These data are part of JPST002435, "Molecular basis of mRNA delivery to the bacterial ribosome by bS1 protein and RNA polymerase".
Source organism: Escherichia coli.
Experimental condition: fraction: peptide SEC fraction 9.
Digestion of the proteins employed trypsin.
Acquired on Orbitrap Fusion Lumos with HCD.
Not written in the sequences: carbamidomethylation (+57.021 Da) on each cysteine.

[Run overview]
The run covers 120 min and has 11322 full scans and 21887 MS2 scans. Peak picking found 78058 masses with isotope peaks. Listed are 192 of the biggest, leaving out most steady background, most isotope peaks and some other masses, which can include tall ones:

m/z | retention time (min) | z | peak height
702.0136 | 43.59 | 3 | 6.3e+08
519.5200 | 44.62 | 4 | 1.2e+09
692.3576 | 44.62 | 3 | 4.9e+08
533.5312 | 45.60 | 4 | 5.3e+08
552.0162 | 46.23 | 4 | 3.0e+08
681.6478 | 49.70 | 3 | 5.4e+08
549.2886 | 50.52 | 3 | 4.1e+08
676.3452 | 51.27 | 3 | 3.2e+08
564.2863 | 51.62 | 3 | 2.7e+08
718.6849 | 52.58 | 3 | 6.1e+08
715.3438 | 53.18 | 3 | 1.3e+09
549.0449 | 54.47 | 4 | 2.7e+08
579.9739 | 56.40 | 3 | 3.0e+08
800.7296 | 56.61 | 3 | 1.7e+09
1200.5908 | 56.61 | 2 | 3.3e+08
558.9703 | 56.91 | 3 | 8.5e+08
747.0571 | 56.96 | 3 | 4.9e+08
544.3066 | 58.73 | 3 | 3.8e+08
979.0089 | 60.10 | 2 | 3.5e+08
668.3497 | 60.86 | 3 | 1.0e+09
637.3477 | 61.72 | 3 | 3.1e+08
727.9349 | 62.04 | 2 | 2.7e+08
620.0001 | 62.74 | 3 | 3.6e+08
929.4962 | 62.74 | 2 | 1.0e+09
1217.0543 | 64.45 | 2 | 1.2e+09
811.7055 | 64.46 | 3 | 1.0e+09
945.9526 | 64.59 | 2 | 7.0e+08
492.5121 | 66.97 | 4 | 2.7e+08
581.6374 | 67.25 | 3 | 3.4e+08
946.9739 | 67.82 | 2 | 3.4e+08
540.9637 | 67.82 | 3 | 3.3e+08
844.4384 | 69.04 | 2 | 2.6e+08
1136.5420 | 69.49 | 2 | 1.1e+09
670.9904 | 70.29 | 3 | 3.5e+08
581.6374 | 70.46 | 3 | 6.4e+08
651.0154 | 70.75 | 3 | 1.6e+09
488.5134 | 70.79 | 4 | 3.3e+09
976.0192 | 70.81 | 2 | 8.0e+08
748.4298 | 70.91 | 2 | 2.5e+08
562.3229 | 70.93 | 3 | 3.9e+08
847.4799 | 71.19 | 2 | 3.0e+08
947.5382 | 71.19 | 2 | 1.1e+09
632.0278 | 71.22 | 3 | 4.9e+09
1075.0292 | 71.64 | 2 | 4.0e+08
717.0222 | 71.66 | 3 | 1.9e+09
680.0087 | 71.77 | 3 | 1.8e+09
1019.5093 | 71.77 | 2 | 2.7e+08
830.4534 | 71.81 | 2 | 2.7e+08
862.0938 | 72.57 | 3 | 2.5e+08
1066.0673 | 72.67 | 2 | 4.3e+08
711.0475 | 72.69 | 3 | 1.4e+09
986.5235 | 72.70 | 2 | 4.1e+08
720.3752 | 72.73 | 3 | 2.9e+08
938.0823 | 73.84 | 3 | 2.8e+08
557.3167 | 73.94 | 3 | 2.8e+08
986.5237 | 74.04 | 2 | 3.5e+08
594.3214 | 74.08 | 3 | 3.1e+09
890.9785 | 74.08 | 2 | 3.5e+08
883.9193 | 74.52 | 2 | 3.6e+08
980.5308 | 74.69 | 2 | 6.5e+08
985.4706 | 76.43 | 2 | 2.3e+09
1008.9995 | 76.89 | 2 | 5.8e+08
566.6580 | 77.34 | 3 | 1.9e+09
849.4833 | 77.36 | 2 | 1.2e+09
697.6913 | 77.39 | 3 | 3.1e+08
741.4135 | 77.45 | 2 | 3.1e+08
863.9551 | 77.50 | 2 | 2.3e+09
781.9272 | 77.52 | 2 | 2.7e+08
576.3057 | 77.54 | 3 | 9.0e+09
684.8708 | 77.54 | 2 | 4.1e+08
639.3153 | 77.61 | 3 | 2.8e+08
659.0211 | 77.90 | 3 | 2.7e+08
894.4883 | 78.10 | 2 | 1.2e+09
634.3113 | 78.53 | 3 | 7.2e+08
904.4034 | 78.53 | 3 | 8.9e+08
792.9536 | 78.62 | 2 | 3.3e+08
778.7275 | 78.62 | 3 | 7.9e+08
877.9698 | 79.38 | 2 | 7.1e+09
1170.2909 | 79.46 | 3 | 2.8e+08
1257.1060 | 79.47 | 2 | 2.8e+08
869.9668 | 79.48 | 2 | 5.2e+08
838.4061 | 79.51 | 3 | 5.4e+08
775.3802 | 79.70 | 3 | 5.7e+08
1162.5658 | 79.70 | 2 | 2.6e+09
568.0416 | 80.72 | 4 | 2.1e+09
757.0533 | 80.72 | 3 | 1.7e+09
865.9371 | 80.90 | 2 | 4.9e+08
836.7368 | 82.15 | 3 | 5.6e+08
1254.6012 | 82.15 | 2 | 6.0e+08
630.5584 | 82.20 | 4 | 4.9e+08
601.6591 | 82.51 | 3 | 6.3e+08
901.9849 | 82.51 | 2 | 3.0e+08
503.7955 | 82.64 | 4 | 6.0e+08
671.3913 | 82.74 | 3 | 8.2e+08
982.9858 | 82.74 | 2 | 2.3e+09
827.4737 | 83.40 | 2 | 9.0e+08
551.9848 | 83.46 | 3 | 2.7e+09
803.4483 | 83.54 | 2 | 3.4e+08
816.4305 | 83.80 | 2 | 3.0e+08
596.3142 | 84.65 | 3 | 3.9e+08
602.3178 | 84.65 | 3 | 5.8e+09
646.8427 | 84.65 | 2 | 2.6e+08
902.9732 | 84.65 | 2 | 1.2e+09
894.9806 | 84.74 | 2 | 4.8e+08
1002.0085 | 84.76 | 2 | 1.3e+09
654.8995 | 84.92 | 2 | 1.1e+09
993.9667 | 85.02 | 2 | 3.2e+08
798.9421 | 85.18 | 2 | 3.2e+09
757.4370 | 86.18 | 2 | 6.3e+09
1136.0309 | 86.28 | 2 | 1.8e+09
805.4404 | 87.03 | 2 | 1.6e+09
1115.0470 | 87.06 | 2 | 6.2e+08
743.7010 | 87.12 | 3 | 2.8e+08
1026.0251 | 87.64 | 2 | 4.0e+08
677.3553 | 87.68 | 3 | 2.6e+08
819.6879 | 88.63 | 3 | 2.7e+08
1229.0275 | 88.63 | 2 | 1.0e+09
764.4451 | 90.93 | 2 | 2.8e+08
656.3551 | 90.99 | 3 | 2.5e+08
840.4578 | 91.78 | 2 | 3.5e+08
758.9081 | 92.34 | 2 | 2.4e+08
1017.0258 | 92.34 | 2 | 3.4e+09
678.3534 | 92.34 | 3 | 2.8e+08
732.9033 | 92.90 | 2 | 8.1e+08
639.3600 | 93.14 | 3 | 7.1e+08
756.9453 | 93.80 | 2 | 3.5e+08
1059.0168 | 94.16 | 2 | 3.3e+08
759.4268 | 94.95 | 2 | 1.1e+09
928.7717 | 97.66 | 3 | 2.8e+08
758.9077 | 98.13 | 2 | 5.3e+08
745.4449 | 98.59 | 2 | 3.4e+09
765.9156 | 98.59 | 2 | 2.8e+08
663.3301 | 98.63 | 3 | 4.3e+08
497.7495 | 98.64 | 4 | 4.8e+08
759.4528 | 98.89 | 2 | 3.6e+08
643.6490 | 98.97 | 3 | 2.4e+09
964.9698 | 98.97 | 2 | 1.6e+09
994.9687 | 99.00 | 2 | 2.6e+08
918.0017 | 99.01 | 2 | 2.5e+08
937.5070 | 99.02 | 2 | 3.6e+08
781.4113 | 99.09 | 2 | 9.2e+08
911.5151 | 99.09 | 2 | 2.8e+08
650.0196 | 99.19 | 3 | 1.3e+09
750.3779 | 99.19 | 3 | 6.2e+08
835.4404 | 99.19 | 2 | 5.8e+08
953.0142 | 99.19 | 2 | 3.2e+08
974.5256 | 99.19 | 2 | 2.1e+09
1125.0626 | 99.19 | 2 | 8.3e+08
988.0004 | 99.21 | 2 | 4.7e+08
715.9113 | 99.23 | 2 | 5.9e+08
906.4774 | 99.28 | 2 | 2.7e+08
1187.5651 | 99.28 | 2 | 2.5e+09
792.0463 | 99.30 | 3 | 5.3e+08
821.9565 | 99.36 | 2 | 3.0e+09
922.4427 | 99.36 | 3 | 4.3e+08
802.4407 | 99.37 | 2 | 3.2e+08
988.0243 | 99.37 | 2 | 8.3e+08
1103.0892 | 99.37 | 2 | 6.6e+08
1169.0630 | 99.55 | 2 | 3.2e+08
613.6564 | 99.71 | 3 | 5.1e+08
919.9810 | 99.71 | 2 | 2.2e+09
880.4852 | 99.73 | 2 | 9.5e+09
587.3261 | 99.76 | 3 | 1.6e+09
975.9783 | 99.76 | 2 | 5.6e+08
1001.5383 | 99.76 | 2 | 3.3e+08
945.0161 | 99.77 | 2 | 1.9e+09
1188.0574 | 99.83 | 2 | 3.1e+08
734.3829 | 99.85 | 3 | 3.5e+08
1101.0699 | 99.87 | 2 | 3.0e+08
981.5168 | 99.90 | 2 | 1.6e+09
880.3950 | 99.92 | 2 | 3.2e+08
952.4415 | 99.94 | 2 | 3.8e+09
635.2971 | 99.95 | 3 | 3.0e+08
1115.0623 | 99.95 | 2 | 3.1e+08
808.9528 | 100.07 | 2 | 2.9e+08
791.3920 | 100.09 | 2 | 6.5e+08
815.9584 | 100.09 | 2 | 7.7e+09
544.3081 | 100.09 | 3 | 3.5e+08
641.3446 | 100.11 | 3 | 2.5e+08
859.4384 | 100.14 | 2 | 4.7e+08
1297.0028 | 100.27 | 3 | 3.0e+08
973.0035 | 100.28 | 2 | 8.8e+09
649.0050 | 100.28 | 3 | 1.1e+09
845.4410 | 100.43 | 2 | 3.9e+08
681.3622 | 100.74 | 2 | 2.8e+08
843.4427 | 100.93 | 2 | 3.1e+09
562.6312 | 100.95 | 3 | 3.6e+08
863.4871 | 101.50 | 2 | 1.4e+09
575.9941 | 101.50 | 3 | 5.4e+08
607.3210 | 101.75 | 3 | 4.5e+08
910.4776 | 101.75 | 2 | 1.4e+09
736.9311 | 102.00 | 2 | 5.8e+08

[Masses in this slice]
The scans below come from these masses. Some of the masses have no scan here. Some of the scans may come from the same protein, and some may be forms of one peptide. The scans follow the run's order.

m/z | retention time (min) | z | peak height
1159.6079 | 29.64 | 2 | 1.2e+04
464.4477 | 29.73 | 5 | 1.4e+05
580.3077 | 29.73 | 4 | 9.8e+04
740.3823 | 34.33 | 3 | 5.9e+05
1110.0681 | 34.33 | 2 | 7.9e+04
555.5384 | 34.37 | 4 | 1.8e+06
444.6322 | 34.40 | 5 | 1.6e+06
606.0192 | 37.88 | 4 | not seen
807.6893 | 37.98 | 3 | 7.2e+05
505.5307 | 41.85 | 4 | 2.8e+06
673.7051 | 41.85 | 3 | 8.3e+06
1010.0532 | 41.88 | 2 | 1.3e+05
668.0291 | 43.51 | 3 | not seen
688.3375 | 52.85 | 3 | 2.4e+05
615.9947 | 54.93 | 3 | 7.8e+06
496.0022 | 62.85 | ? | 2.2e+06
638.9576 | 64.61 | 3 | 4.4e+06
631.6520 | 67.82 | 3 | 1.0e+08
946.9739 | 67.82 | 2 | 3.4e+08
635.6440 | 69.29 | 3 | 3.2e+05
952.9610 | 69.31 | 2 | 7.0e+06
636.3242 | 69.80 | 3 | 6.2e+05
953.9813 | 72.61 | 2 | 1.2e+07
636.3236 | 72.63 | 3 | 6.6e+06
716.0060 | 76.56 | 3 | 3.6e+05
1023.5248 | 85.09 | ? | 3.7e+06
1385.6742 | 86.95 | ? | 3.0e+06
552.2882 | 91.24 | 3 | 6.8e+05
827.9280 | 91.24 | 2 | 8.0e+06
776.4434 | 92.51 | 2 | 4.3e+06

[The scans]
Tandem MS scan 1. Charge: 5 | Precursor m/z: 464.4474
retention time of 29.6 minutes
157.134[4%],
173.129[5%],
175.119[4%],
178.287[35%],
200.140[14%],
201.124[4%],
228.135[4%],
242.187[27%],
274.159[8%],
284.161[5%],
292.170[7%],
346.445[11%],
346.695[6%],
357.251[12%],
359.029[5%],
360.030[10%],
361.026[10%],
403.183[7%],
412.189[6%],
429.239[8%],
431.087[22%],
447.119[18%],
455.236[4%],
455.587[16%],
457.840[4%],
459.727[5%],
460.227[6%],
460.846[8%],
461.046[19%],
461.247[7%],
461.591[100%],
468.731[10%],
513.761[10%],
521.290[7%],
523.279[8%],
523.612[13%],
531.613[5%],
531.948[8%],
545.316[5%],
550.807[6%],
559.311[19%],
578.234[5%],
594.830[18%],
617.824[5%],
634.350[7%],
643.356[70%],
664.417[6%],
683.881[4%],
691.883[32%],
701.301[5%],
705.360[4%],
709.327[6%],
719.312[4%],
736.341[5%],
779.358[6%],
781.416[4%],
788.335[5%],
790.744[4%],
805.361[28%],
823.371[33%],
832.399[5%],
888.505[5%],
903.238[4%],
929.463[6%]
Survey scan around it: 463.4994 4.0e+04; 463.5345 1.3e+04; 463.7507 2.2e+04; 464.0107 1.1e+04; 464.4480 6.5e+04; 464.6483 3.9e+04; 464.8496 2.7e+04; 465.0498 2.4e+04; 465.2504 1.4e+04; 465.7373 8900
Proposed peptides:
1. NLQHGDASIPPATQSHGHLPIK, probability 90%
Protein: Guanosine-3',5'-bis(diphosphate) 3'-pyrophosphohydrolase (spoT, P0AG25)
Labelled peaks:
461.591,y13+++
643.356,y12++
823.371,b8
691.883,y13++
805.361,b8-H2O
242.187,y2-H2O
559.311,y10++
461.046,p-NH3^5
594.830,y11++
200.140,a2
357.251,y3
468.731,b9++
460.846,p-H2O^5
429.239,y12+++
461.247,p-NH3^5 isotope
634.350,y12-H2O++
403.183,b8-H2O++
412.189,b8++
664.417,y6
460.227,b9-H2O++ isotope
173.129,internal-SI-CO
459.727,b9-H2O++
736.341,b7
888.505,y8
228.135,b2
719.312,b7-NH3
201.124,internal-SI

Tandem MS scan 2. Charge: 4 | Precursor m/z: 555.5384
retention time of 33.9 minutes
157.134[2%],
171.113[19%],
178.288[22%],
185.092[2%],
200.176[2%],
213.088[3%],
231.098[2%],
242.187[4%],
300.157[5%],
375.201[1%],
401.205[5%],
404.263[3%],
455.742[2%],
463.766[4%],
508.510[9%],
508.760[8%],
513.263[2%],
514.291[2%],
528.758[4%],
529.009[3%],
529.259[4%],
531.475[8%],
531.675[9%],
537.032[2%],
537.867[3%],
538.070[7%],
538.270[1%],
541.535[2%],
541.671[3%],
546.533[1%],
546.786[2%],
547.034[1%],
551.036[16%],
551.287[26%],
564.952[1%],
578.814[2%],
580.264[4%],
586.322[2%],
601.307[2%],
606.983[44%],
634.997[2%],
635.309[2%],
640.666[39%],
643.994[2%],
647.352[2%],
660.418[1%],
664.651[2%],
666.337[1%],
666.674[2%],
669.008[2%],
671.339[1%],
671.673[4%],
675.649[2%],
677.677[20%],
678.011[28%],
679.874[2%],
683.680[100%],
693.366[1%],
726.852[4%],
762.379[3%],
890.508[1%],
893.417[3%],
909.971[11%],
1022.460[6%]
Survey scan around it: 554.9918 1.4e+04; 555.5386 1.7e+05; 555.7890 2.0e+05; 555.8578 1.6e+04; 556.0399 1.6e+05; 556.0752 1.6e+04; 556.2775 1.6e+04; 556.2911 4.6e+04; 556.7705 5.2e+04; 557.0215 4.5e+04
Proposed peptides:
1. GLETPLRPPVHEMDNETRK, probability 99%
Protein: GTP cyclohydrolase 1 (folE, P0A6T7)
Labelled peaks:
683.680,y17+++
606.983,y15+++
640.666,y16+++
551.287,p-NH3++++
171.113,b2
551.036,p-H2O++++
909.971,y15++
1022.460,y8
300.157,b3
401.205,b4
726.852,y12++
580.264,y9++
213.088,internal-ET-H2O
893.417,y7
404.263,y3
762.379,y6
231.098,internal-ET
647.352,y5
660.418,internal-PLRPPV

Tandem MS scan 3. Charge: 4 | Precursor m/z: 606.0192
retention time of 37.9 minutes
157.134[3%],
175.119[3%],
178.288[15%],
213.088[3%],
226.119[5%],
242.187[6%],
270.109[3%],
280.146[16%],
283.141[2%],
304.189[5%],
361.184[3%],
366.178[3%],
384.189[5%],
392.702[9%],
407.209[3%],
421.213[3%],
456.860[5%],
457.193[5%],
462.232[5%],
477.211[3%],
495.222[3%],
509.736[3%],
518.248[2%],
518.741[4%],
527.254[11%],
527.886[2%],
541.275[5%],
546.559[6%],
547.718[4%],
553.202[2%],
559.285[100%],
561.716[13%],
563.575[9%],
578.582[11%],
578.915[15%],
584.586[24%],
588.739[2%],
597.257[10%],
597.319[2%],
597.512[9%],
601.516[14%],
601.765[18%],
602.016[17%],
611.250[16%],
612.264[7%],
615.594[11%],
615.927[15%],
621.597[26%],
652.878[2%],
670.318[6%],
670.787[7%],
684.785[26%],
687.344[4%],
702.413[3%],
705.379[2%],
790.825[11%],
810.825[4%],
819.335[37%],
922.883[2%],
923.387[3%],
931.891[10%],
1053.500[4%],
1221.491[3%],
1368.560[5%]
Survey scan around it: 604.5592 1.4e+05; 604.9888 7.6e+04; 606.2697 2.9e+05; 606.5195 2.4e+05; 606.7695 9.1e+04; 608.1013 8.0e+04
Proposed peptides:
1. CGNCDAHLGHVFPDGPQPTGER, probability 90%
Protein: Peptide methionine sulfoxide reductase MsrB (msrB, P0A748)
Labelled peaks:
559.285,y5
819.335,b15++
684.785,b12++
621.597,b17+++
601.765,p-NH3++++
602.016,p-NH3++++ isotope
280.146,y5++
611.250,b11++
578.915,b16+++
601.516,p-H2O++++
561.716,b10++
527.254,y10++
790.825,b14++
931.891,b17++
392.702,y7++
670.318,y6-NH3
546.559,b15+++
1368.560,b12
457.193,b12+++ isotope
226.119,internal-PQ
384.189,y7-NH3++
462.232,y4
456.860,b12+++
541.275,y5-H2O
687.344,y6
518.741,y10-NH3++
1053.500,y10
810.825,b15-NH3++
1221.491,b11
923.387,b17-NH3++
361.184,y3
175.119,y1
421.213,y8++
213.088,internal-PD
495.222,internal-PDGPQ
270.109,internal-PDG
518.248,y10-H2O++
922.883,b17-H2O++
283.141,internal-GPQ
553.202,b10-NH3++

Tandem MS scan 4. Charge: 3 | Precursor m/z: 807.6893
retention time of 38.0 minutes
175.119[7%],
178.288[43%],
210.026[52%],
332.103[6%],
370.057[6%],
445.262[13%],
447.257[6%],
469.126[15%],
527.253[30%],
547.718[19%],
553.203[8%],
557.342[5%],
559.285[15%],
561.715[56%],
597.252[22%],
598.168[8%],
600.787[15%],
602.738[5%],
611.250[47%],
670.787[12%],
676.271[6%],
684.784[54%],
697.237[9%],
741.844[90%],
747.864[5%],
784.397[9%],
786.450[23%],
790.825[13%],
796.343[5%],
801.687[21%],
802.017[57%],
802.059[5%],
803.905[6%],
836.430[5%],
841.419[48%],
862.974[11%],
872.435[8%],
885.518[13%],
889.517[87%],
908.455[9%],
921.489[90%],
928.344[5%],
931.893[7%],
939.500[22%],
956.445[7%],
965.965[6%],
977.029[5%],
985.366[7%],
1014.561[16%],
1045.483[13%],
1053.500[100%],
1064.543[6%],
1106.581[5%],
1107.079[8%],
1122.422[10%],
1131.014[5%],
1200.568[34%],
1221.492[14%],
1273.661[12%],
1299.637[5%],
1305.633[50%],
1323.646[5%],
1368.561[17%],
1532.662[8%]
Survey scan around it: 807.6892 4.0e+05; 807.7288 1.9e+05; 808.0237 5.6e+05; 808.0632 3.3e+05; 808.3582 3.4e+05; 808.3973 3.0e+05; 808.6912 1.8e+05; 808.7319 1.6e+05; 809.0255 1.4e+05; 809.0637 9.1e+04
Same neutral mass as scan 3, at another charge and at about the same time. The peaks in common include that scan's b12, b12++, b14++, b17++, y1, y5, y10 and y10++.
Proposed peptides:
1. CGNCDAHLGHVFPDGPQPTGER, probability 99%
Protein: Peptide methionine sulfoxide reductase MsrB (msrB, P0A748)
Labelled peaks:
1053.500,y10
802.017,p-NH3+++
561.715,b10++
684.784,b12++
841.419,y8
611.250,b11++
1200.568,y11
527.253,y10++
801.687,p-H2O+++
1368.561,b12
559.285,y5
600.787,y11++
1221.492,b11
1045.483,y19++
790.825,b14++
1122.422,b10
784.397,y7
553.203,b10-NH3++
872.435,y16++
956.445,y9
985.366,b9
175.119,y1
931.893,b17++
676.271,b12-NH3++
332.103,b3
803.905,y15++
928.344,b8
1131.014,y21++
1299.637,y12
602.738,b11-NH3++

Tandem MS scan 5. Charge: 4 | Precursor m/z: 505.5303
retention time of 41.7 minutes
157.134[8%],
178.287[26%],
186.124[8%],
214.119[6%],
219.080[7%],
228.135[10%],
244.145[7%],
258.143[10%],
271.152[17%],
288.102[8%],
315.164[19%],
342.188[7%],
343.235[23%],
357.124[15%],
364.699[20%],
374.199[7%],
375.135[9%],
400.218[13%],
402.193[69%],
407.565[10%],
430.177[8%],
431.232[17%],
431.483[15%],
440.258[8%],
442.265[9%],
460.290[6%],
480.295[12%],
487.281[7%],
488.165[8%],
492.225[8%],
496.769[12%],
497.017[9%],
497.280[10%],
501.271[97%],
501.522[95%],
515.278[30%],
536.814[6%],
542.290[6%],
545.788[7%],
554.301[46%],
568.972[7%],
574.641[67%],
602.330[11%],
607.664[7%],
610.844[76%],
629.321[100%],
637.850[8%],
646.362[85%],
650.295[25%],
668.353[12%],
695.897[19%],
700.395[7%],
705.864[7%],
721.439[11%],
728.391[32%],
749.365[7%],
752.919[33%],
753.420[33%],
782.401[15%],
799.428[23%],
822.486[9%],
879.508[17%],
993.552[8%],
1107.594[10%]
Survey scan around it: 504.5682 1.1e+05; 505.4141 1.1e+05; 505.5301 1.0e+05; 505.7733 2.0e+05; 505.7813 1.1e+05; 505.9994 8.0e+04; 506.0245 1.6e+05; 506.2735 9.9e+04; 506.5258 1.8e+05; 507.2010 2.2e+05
Proposed peptides:
1. RNMINVALNNGTLQHPVK, probability 99%
Protein: Small ribosomal subunit protein uS5 (rpsE, P0A7W3)
Labelled peaks:
629.321,b5
501.271,p-NH3++++
501.522,p-NH3++++ isotope
646.362,y12++
610.844,y11++
402.193,b3
554.301,y10++
753.420,y14++ isotope
752.919,y14++
728.391,b6
515.278,b4
343.235,y3
799.428,b7
364.699,b6++
315.164,b5++
695.897,y13++
271.152,b2
879.508,y8
782.401,b7-NH3
400.218,b7++
480.295,y4
602.330,y11-NH3++
721.439,y6
497.280,y9++
258.143,b4++
407.565,y11+++
1107.594,y10
228.135,internal-IN
822.486,y7
637.850,y12-NH3++
993.552,y9
440.258,y8++
186.124,internal-NV-CO
700.395,a6
487.281,a4
374.199,a3
545.788,y10-NH3++
214.119,internal-NV

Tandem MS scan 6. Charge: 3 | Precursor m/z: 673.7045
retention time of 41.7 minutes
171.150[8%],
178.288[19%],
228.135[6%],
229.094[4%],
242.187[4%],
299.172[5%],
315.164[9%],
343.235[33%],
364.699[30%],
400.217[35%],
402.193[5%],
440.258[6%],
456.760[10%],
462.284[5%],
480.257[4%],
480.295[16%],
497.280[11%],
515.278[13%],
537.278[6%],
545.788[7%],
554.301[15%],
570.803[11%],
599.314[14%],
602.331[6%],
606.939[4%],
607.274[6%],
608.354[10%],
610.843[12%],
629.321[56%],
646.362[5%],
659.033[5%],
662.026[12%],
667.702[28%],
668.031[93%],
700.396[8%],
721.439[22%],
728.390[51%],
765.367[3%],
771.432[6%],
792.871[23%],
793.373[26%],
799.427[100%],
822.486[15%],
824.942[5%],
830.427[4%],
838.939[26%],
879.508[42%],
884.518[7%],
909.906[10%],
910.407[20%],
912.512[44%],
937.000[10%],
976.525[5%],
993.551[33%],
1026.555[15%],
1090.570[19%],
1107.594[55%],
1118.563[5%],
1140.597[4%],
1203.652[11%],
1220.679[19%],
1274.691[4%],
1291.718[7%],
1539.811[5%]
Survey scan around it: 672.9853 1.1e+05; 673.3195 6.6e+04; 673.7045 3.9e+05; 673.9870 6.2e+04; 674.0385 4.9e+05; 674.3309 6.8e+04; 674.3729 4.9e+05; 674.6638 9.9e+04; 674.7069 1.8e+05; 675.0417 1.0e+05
Same neutral mass as scan 5, at another charge and at about the same time. The peaks in common include that scan's y8, y8++, y9, y9++, y10, y10++, y11++ and y12++.
Proposed peptides:
1. RNMINVALNNGTLQHPVK, probability 99%
Protein: Small ribosomal subunit protein uS5 (rpsE, P0A7W3)
Labelled peaks:
799.427,b7
668.031,p-NH3+++
629.321,b5
1107.594,y10
728.390,b6
912.512,b8
879.508,y8
400.217,b7++
993.551,y9
343.235,y3
364.699,b6++
667.702,p-H2O+++
838.939,b15++
721.439,y6
1220.679,y11
1090.570,y10-NH3
480.295,y4
554.301,y10++
1026.555,b9
822.486,y7
599.314,b11++
515.278,b4
610.843,y11++
1203.652,y11-NH3
570.803,b10++
497.280,y9++
937.000,b17++
608.354,y5
456.760,b8++
315.164,b5++
700.396,a6
1291.718,y12
884.518,a8
545.788,y10-NH3++
771.432,a7
440.258,y8++
602.331,y11-NH3++
228.135,internal-IN
462.284,y4-H2O
976.525,y9-NH3
646.362,y12++
1539.811,b14
402.193,b3
299.172,internal-ALN
830.427,b15-NH3++
229.094,internal-NN
1274.691,y12-NH3
480.257,internal-TLQH
1140.597,b10

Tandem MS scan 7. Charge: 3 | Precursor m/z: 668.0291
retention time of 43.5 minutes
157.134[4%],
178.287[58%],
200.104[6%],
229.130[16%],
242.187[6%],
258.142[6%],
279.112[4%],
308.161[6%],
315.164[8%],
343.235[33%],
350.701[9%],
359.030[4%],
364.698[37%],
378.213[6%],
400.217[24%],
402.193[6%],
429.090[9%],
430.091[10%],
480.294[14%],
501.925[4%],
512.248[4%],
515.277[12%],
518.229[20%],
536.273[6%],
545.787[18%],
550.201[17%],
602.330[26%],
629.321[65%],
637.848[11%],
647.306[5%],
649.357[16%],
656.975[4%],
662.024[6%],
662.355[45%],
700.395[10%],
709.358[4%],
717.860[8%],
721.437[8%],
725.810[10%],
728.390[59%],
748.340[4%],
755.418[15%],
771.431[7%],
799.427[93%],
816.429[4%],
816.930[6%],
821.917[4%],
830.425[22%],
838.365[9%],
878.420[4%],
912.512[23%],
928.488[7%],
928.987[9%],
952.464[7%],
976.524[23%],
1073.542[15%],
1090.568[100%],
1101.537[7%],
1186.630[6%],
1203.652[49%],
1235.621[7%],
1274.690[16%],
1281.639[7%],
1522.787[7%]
Compared with scan 6, the neutral mass is about 17.03 Da lighter. Shared peaks include scan 6's b6, b6++, b7, b7++, b8, y3, y4 and y6. Moved by the same mass, divided by the ion's charge: that scan's b14 to 1522.787, b15++ to 830.425, b17++ to 928.488, y9 to 976.524, y10 to 1090.568.
Proposed peptides:
1. RNMINVALNN[Ammonia-loss]GTLQHPVK, probability 55%
2. RNMINVALN[Ammonia-loss]NGTLQHPVK, probability 20%
Protein: Small ribosomal subunit protein uS5 (rpsE, P0A7W3), if the peptide is right
Labelled peaks (top candidate):
1090.568,y10
799.427,b7
629.321,b5
728.390,b6
1203.652,y11
662.355,p-NH3+++
364.698,b6++
343.235,y3
602.330,y11++
400.217,b7++
912.512,b8
976.524,y9
830.425,b15++
545.787,y10++
1274.690,y12
1073.542,y10-NH3
480.294,y4
515.277,b4
637.848,y12++
700.395,a6
928.987,b17++ isotope
315.164,b5++
721.437,y6
771.431,a7
1281.639,b12
1522.787,b14
928.488,b17++
662.024,p-H2O+++
1186.630,y11-NH3
258.142,b4++
402.193,b3
821.917,b15-NH3++

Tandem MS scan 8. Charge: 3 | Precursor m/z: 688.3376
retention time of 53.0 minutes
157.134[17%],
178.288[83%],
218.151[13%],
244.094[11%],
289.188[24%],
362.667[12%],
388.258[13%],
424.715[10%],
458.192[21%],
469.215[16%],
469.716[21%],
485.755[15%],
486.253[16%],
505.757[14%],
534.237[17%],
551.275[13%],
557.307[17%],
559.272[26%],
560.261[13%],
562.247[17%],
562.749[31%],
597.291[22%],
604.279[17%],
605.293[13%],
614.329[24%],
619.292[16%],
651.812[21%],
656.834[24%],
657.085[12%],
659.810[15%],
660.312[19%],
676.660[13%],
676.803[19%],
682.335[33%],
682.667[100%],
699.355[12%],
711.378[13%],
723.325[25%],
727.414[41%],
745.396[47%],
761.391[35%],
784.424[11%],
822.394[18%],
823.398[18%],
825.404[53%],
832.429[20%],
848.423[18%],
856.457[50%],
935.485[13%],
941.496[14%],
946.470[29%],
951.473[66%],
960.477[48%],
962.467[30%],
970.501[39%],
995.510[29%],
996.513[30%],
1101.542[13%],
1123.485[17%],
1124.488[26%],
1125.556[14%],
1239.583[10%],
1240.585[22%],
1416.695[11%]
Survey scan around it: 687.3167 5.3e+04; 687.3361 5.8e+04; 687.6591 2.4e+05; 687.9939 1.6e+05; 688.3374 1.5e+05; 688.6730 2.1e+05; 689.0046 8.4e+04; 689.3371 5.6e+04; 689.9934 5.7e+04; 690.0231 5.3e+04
Proposed peptides:
1. RATIDGLENMNSPEM[Oxidation]VAAK, probability 90%
2. RATIDGLENM[Oxidation]NSPEMVAAK, probability 5%
Protein: Small ribosomal subunit protein uS5 (rpsE, P0A7W3)
Labelled peaks (top candidate):
682.667,p-NH3+++
856.457,b8
727.414,b7
970.501,b9
761.391,y7
682.335,p-H2O+++
962.467,y9
614.329,b6
289.188,y3
651.812,b12++
848.423,y8
557.307,b5
604.279,y11++
486.253,b9++ isotope
485.755,b9++
551.275,b10++
1101.542,b10
388.258,y4
218.151,y2
784.424,y8-CH4SO
424.715,y8++

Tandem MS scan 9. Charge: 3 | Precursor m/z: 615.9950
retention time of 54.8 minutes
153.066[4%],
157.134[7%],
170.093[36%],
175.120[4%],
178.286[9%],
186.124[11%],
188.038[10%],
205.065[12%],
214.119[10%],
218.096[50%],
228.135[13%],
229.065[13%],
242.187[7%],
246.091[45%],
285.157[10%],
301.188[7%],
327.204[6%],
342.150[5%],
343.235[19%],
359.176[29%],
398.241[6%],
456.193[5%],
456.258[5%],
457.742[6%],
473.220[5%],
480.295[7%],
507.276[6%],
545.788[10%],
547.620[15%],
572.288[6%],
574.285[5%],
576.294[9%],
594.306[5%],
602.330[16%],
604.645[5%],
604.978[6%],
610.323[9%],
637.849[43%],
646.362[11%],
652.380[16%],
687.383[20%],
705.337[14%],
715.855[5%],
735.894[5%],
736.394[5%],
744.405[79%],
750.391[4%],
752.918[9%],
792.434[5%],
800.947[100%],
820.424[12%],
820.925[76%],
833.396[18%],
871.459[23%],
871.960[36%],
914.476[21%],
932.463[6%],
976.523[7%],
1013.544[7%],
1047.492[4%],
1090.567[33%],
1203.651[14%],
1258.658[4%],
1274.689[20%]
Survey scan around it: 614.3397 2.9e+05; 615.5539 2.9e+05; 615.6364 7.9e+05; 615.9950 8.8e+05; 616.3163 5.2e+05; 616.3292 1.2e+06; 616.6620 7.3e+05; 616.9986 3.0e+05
Proposed peptides:
1. NMINVALNN[Ammonia-loss]GTLQHPVK, probability 40%
2. NMINVALN[Ammonia-loss]NGTLQHPVK, probability 15%
3. NMINVALNNGTLQ[Ammonia-loss]HPVK, probability 15%
Protein: Small ribosomal subunit protein uS5 (rpsE, P0A7W3), if the peptide is right
Labelled peaks (top candidate):
800.947,y15++
744.405,y14++
218.096,a2
246.091,b2
637.849,y12++
1090.567,y10
359.176,b3
1274.689,y12
687.383,y13++
343.235,y3
602.330,y11++
1203.651,y11
229.065,b2-NH3
228.135,internal-IN
186.124,internal-NV-CO
545.788,y10++
214.119,internal-NV
285.157,internal-NVA
610.323,p-NH3+++
480.295,y4
976.523,y9
572.288,b5
327.204,internal-INV
398.241,internal-INVA
342.150,b3-NH3
792.434,y15-NH3++
736.394,y14-NH3++ isotope
735.894,y14-NH3++
473.220,b4
456.193,b4-NH3

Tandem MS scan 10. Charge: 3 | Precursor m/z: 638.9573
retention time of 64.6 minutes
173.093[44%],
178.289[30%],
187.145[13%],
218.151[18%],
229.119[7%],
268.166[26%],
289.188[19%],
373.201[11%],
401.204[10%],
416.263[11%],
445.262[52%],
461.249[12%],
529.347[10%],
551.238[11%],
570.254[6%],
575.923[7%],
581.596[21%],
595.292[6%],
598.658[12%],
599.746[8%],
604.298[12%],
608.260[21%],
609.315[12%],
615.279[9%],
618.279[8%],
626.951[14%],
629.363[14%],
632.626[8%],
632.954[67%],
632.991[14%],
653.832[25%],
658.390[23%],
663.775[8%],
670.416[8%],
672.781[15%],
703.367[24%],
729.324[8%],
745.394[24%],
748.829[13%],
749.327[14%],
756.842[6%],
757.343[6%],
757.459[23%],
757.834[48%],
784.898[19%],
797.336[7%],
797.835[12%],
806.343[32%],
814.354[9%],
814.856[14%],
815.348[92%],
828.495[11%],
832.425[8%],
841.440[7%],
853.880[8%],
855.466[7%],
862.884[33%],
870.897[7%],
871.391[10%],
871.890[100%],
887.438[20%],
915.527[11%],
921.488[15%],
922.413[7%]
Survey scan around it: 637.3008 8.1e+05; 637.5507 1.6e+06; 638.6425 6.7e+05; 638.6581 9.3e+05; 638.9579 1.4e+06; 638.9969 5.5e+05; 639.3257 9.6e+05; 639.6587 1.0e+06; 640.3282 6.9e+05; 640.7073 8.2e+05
Proposed peptides: unidentified

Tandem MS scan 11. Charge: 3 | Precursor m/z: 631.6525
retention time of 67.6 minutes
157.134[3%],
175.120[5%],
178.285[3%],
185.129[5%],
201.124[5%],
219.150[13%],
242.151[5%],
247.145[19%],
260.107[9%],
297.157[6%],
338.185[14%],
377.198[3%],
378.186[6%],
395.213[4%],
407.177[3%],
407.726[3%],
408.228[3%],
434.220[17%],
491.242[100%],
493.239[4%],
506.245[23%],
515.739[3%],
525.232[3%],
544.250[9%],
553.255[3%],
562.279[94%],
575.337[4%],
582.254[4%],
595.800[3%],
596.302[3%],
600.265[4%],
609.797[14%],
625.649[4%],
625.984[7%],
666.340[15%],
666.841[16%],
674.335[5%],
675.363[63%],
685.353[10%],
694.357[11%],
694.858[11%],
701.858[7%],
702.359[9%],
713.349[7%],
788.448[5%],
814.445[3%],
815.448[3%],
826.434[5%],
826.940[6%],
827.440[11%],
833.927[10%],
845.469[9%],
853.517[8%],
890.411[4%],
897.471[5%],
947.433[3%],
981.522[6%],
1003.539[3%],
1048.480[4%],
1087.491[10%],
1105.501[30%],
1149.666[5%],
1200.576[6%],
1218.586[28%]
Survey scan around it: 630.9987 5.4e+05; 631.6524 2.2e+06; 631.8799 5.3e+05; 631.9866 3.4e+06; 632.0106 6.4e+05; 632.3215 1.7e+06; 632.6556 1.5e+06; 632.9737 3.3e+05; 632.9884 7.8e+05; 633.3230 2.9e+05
Proposed peptides:
1. VFMQPASEGTGIIAGGAMR, probability 99%
Protein: Small ribosomal subunit protein uS5 (rpsE, P0A7W3)
Labelled peaks:
491.242,y5
562.279,y6
675.363,y7
1105.501,b11
1218.586,b12
506.245,b4
247.145,b2
434.220,y4
338.185,y7++
219.150,a2
694.858,y15++ isotope
694.357,y15++
685.353,y15-H2O++
1087.491,b11-H2O
845.469,y9
260.107,internal-MQ
625.984,p-H2O+++ isotope
297.157,internal-QPA
1200.576,b12-H2O
378.186,b3
242.151,internal-IAG
788.448,y8
674.335,b6
175.120,y1
185.129,internal-IA
625.649,p-H2O+++
890.411,b8
1048.480,b10
157.134,internal-IA-CO
407.177,internal-FMQ
377.198,y3
947.433,b9
1003.539,y11

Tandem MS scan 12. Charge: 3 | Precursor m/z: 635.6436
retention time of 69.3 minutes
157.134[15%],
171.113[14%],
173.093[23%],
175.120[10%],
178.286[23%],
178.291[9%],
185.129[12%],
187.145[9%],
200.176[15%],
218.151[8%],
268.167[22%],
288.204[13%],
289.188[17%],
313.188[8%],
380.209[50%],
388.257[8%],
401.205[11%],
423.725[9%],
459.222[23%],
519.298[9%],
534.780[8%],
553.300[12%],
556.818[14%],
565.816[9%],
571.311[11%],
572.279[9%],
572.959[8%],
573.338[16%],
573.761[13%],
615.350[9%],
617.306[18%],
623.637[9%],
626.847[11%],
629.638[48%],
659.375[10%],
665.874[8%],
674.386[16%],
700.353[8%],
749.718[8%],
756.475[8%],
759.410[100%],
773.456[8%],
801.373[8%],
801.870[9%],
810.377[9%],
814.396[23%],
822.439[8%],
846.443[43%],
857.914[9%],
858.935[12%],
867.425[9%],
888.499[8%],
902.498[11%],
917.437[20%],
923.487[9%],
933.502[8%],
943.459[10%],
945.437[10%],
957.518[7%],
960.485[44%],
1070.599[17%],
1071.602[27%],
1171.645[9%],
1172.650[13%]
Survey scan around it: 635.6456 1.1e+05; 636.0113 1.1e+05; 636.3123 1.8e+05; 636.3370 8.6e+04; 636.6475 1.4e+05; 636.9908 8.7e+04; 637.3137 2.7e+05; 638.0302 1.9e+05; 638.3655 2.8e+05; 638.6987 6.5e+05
Compared with scan 8, the neutral mass is about 158.08 Da lighter. Shared peaks include scan 8's y2, y3 and y4.
Proposed peptides:
1. ATIDGLENMNSPE[Methyl]MVAAK, probability 90%
Protein: Small ribosomal subunit protein uS5 (rpsE, P0A7W3)
Labelled peaks:
759.410,y7
380.209,y7++
629.638,p-H2O+++
960.485,y9
846.443,y8
173.093,b2
814.396,b8
268.167,b3-H2O
917.437,y17++
289.188,y3
171.113,internal-GL
553.300,b6-H2O
571.311,b6
401.205,b4
945.437,b9
943.459,y9-NH3
801.870,y15-NH3++
810.377,y15++
423.725,y8++
857.914,y16-H2O++
519.298,y5
700.353,b7
388.257,y4
801.373,y15-H2O++
218.151,y2

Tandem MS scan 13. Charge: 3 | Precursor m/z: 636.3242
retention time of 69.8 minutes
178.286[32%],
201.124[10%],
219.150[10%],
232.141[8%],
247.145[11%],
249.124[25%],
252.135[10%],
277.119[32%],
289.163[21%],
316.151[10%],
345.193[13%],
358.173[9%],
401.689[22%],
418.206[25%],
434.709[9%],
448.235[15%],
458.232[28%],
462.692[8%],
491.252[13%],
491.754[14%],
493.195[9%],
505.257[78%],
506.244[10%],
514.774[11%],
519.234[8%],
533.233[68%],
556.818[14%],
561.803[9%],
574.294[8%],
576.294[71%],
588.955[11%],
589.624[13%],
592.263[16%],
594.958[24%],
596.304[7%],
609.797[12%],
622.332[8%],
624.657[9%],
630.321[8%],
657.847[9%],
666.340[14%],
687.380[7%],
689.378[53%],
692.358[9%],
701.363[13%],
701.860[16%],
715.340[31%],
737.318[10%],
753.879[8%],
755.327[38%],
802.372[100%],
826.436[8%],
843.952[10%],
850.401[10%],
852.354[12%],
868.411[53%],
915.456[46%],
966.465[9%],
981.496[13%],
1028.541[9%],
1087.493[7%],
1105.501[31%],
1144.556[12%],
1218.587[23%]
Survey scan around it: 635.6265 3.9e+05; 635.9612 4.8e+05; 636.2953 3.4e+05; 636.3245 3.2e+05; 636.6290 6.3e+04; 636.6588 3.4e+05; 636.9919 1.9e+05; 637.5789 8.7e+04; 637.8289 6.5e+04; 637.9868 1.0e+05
Proposed peptides:
1. VFMQPASEGTGIIAGGAMR[Methyl], probability 35%
Protein: Small ribosomal subunit protein uS5 (rpsE, P0A7W3), if the peptide is right
Labelled peaks:
505.257,y5
576.294,y6
689.378,y7
1105.501,b11
1218.587,b12
701.860,y15++ isotope
448.235,y4
701.363,y15++
345.193,y7++
247.145,b2
506.244,b4
219.150,a2
692.358,y15-H2O++
630.321,p-H2O+++
1087.493,b11-H2O

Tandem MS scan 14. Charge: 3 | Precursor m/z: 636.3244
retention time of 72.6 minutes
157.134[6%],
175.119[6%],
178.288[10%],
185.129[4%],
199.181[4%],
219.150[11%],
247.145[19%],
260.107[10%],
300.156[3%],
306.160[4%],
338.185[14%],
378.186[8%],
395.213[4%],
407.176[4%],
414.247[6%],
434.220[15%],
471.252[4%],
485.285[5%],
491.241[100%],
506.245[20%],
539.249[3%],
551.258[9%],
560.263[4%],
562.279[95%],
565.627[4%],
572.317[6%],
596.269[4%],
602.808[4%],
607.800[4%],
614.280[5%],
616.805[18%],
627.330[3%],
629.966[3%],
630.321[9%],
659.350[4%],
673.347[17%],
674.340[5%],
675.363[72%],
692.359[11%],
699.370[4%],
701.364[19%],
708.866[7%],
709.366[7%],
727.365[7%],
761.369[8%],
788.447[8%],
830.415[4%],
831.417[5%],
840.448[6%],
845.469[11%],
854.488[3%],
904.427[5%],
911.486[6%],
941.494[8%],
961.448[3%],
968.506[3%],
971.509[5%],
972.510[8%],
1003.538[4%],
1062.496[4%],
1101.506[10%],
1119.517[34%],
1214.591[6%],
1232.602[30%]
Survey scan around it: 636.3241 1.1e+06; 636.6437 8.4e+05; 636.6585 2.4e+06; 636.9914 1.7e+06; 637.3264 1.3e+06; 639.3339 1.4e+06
Against scan 11, the neutral mass is about 14.02 Da heavier. Recurring here: that scan's y4, y5, y6, y7, y7++, y8, y9 and y11. Shifted by that mass: that scan's b8 to 904.427, b9 to 961.448, b10 to 1062.496, b11 to 1119.517, b12 to 1232.602.
Proposed peptides:
1. VFMQPASE[Methyl]GTGIIAGGAMR, probability 90%
Protein: Small ribosomal subunit protein uS5 (rpsE, P0A7W3)
Labelled peaks:
491.241,y5
562.279,y6
675.363,y7
1119.517,b11
1232.602,b12
506.245,b4
247.145,b2
701.364,y15++
434.220,y4
338.185,y7++
219.150,a2
692.359,y15-H2O++
845.469,y9
260.107,internal-MQ
1101.506,b11-H2O
630.321,p-H2O+++
378.186,b3
788.447,y8
761.369,b7
157.134,internal-IA-CO
1214.591,b12-H2O
175.119,y1
904.427,b8
674.340,b6
1003.538,y11
407.176,internal-FMQ
185.129,internal-IA
1062.496,b10
306.160,y2
961.448,b9

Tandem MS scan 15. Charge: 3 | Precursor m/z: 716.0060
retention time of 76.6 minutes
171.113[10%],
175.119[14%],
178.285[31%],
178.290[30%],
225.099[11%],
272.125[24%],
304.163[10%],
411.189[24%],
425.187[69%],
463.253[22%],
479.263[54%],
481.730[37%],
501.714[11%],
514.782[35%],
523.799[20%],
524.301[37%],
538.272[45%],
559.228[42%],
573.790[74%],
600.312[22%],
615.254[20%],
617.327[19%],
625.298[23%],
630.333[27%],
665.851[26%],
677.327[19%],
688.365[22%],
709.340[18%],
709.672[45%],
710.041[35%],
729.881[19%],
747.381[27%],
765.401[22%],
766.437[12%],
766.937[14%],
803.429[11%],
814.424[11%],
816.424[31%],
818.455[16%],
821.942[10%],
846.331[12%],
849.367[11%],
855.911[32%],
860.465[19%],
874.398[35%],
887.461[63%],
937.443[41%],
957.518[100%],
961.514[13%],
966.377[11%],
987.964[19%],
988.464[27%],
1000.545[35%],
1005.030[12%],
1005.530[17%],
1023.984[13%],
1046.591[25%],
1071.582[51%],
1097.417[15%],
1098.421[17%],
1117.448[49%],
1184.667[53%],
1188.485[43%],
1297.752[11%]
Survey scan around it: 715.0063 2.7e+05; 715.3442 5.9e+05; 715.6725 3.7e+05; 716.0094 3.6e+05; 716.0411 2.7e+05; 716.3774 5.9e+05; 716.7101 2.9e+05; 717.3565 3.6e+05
Proposed peptides:
1. GVYHCLICDAPLFHSQTK, probability 85%
Protein: Peptide methionine sulfoxide reductase MsrB (msrB, P0A748)
Labelled peaks:
957.518,y8
479.263,y8++
514.782,y9++
747.381,y6
765.401,y13++
600.312,y5
463.253,y4
860.465,y7

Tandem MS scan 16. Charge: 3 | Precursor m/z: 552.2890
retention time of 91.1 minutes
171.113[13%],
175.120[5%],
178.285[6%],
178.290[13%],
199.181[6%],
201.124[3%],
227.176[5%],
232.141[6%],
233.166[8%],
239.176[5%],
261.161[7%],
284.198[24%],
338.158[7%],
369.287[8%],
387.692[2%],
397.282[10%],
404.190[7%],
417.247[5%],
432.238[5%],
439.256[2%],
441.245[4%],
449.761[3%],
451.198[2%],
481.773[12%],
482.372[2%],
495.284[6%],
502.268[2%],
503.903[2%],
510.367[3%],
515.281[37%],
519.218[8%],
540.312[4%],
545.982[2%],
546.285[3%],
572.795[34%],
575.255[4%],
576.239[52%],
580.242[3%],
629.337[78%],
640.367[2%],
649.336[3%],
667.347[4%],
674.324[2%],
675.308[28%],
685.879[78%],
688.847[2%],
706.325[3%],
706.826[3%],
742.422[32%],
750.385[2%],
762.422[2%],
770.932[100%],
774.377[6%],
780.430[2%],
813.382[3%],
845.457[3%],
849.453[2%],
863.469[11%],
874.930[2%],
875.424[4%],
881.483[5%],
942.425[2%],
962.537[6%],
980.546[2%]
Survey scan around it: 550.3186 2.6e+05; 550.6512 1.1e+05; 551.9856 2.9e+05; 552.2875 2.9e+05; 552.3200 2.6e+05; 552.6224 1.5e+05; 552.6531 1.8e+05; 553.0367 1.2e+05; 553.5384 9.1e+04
Proposed peptides:
1. IFSFTALTVVGDGN[Deamidated]GR, probability 95%
Protein: Small ribosomal subunit protein uS5 (rpsE, P0A7W3)
Labelled peaks:
576.239,y6
675.308,y7
863.469,b8-H2O
519.218,y5
233.166,a2
404.190,y4
261.161,b2
338.158,y7++
232.141,y2
962.537,b9-H2O
774.377,y8
881.483,b8
175.120,y1
667.347,b6
875.424,y9
649.336,b6-H2O
546.285,p-H2O+++
980.546,b9
688.847,y14-H2O++
780.430,b7
387.692,y8++
762.422,b7-H2O

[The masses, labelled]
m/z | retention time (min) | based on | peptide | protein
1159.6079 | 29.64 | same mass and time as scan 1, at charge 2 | NLQHGDASIPPATQSHGHLPIK | spoT
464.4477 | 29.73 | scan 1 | NLQHGDASIPPATQSHGHLPIK | spoT
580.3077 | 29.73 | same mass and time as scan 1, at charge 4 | NLQHGDASIPPATQSHGHLPIK | spoT
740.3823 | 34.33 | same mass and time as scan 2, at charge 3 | GLETPLRPPVHEMDNETRK | folE
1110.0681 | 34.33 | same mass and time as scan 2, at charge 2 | GLETPLRPPVHEMDNETRK | folE
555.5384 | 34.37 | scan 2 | GLETPLRPPVHEMDNETRK | folE
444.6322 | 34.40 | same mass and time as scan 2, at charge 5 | GLETPLRPPVHEMDNETRK | folE
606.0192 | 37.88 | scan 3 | CGNCDAHLGHVFPDGPQPTGER | msrB
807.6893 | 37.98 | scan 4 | CGNCDAHLGHVFPDGPQPTGER | msrB
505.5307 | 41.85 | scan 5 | RNMINVALNNGTLQHPVK | rpsE
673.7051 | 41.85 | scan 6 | RNMINVALNNGTLQHPVK | rpsE
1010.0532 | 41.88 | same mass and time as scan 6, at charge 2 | RNMINVALNNGTLQHPVK | rpsE
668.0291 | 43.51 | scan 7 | RNMINVALNN[Ammonia-loss]GTLQHPVK (uncertain) | rpsE, if the peptide is right
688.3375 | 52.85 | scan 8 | RATIDGLENMNSPEM[Oxidation]VAAK (site uncertain) | rpsE
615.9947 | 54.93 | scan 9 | NMINVALNN[Ammonia-loss]GTLQHPVK (only a guess) | rpsE, if the peptide is right
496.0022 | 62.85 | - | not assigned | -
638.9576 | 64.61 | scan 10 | not assigned | -
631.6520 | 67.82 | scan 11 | VFMQPASEGTGIIAGGAMR | rpsE
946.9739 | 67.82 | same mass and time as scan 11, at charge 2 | VFMQPASEGTGIIAGGAMR | rpsE
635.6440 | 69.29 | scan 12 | ATIDGLENMNSPE[Methyl]MVAAK | rpsE
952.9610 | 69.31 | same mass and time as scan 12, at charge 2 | ATIDGLENMNSPE[Methyl]MVAAK | rpsE
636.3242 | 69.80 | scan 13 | VFMQPASEGTGIIAGGAMR[Methyl] (only a guess) | rpsE, if the peptide is right
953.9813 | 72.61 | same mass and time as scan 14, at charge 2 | VFMQPASE[Methyl]GTGIIAGGAMR | rpsE
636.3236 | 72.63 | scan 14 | VFMQPASE[Methyl]GTGIIAGGAMR | rpsE
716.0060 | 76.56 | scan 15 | GVYHCLICDAPLFHSQTK | msrB
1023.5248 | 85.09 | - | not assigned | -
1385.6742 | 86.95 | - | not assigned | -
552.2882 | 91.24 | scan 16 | IFSFTALTVVGDGN[Deamidated]GR | rpsE
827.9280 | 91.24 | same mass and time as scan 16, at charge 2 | IFSFTALTVVGDGN[Deamidated]GR | rpsE
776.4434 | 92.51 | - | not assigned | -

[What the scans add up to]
- Scans 3, 4 and 15: 2 peptides of Peptide methionine sulfoxide reductase MsrB (msrB, P0A748). These scans cover residues 42-59 and 95-116 of its 137 residues.
- Scans 5, 6, 8, 11, 12, 14 and 16: 5 peptides of Small ribosomal subunit protein uS5 (rpsE, P0A7W3). These scans cover residues 30-45, 69-86, 94-112 and 138-156 of its 167 residues. Scans 7, 9 and 13 may belong here too.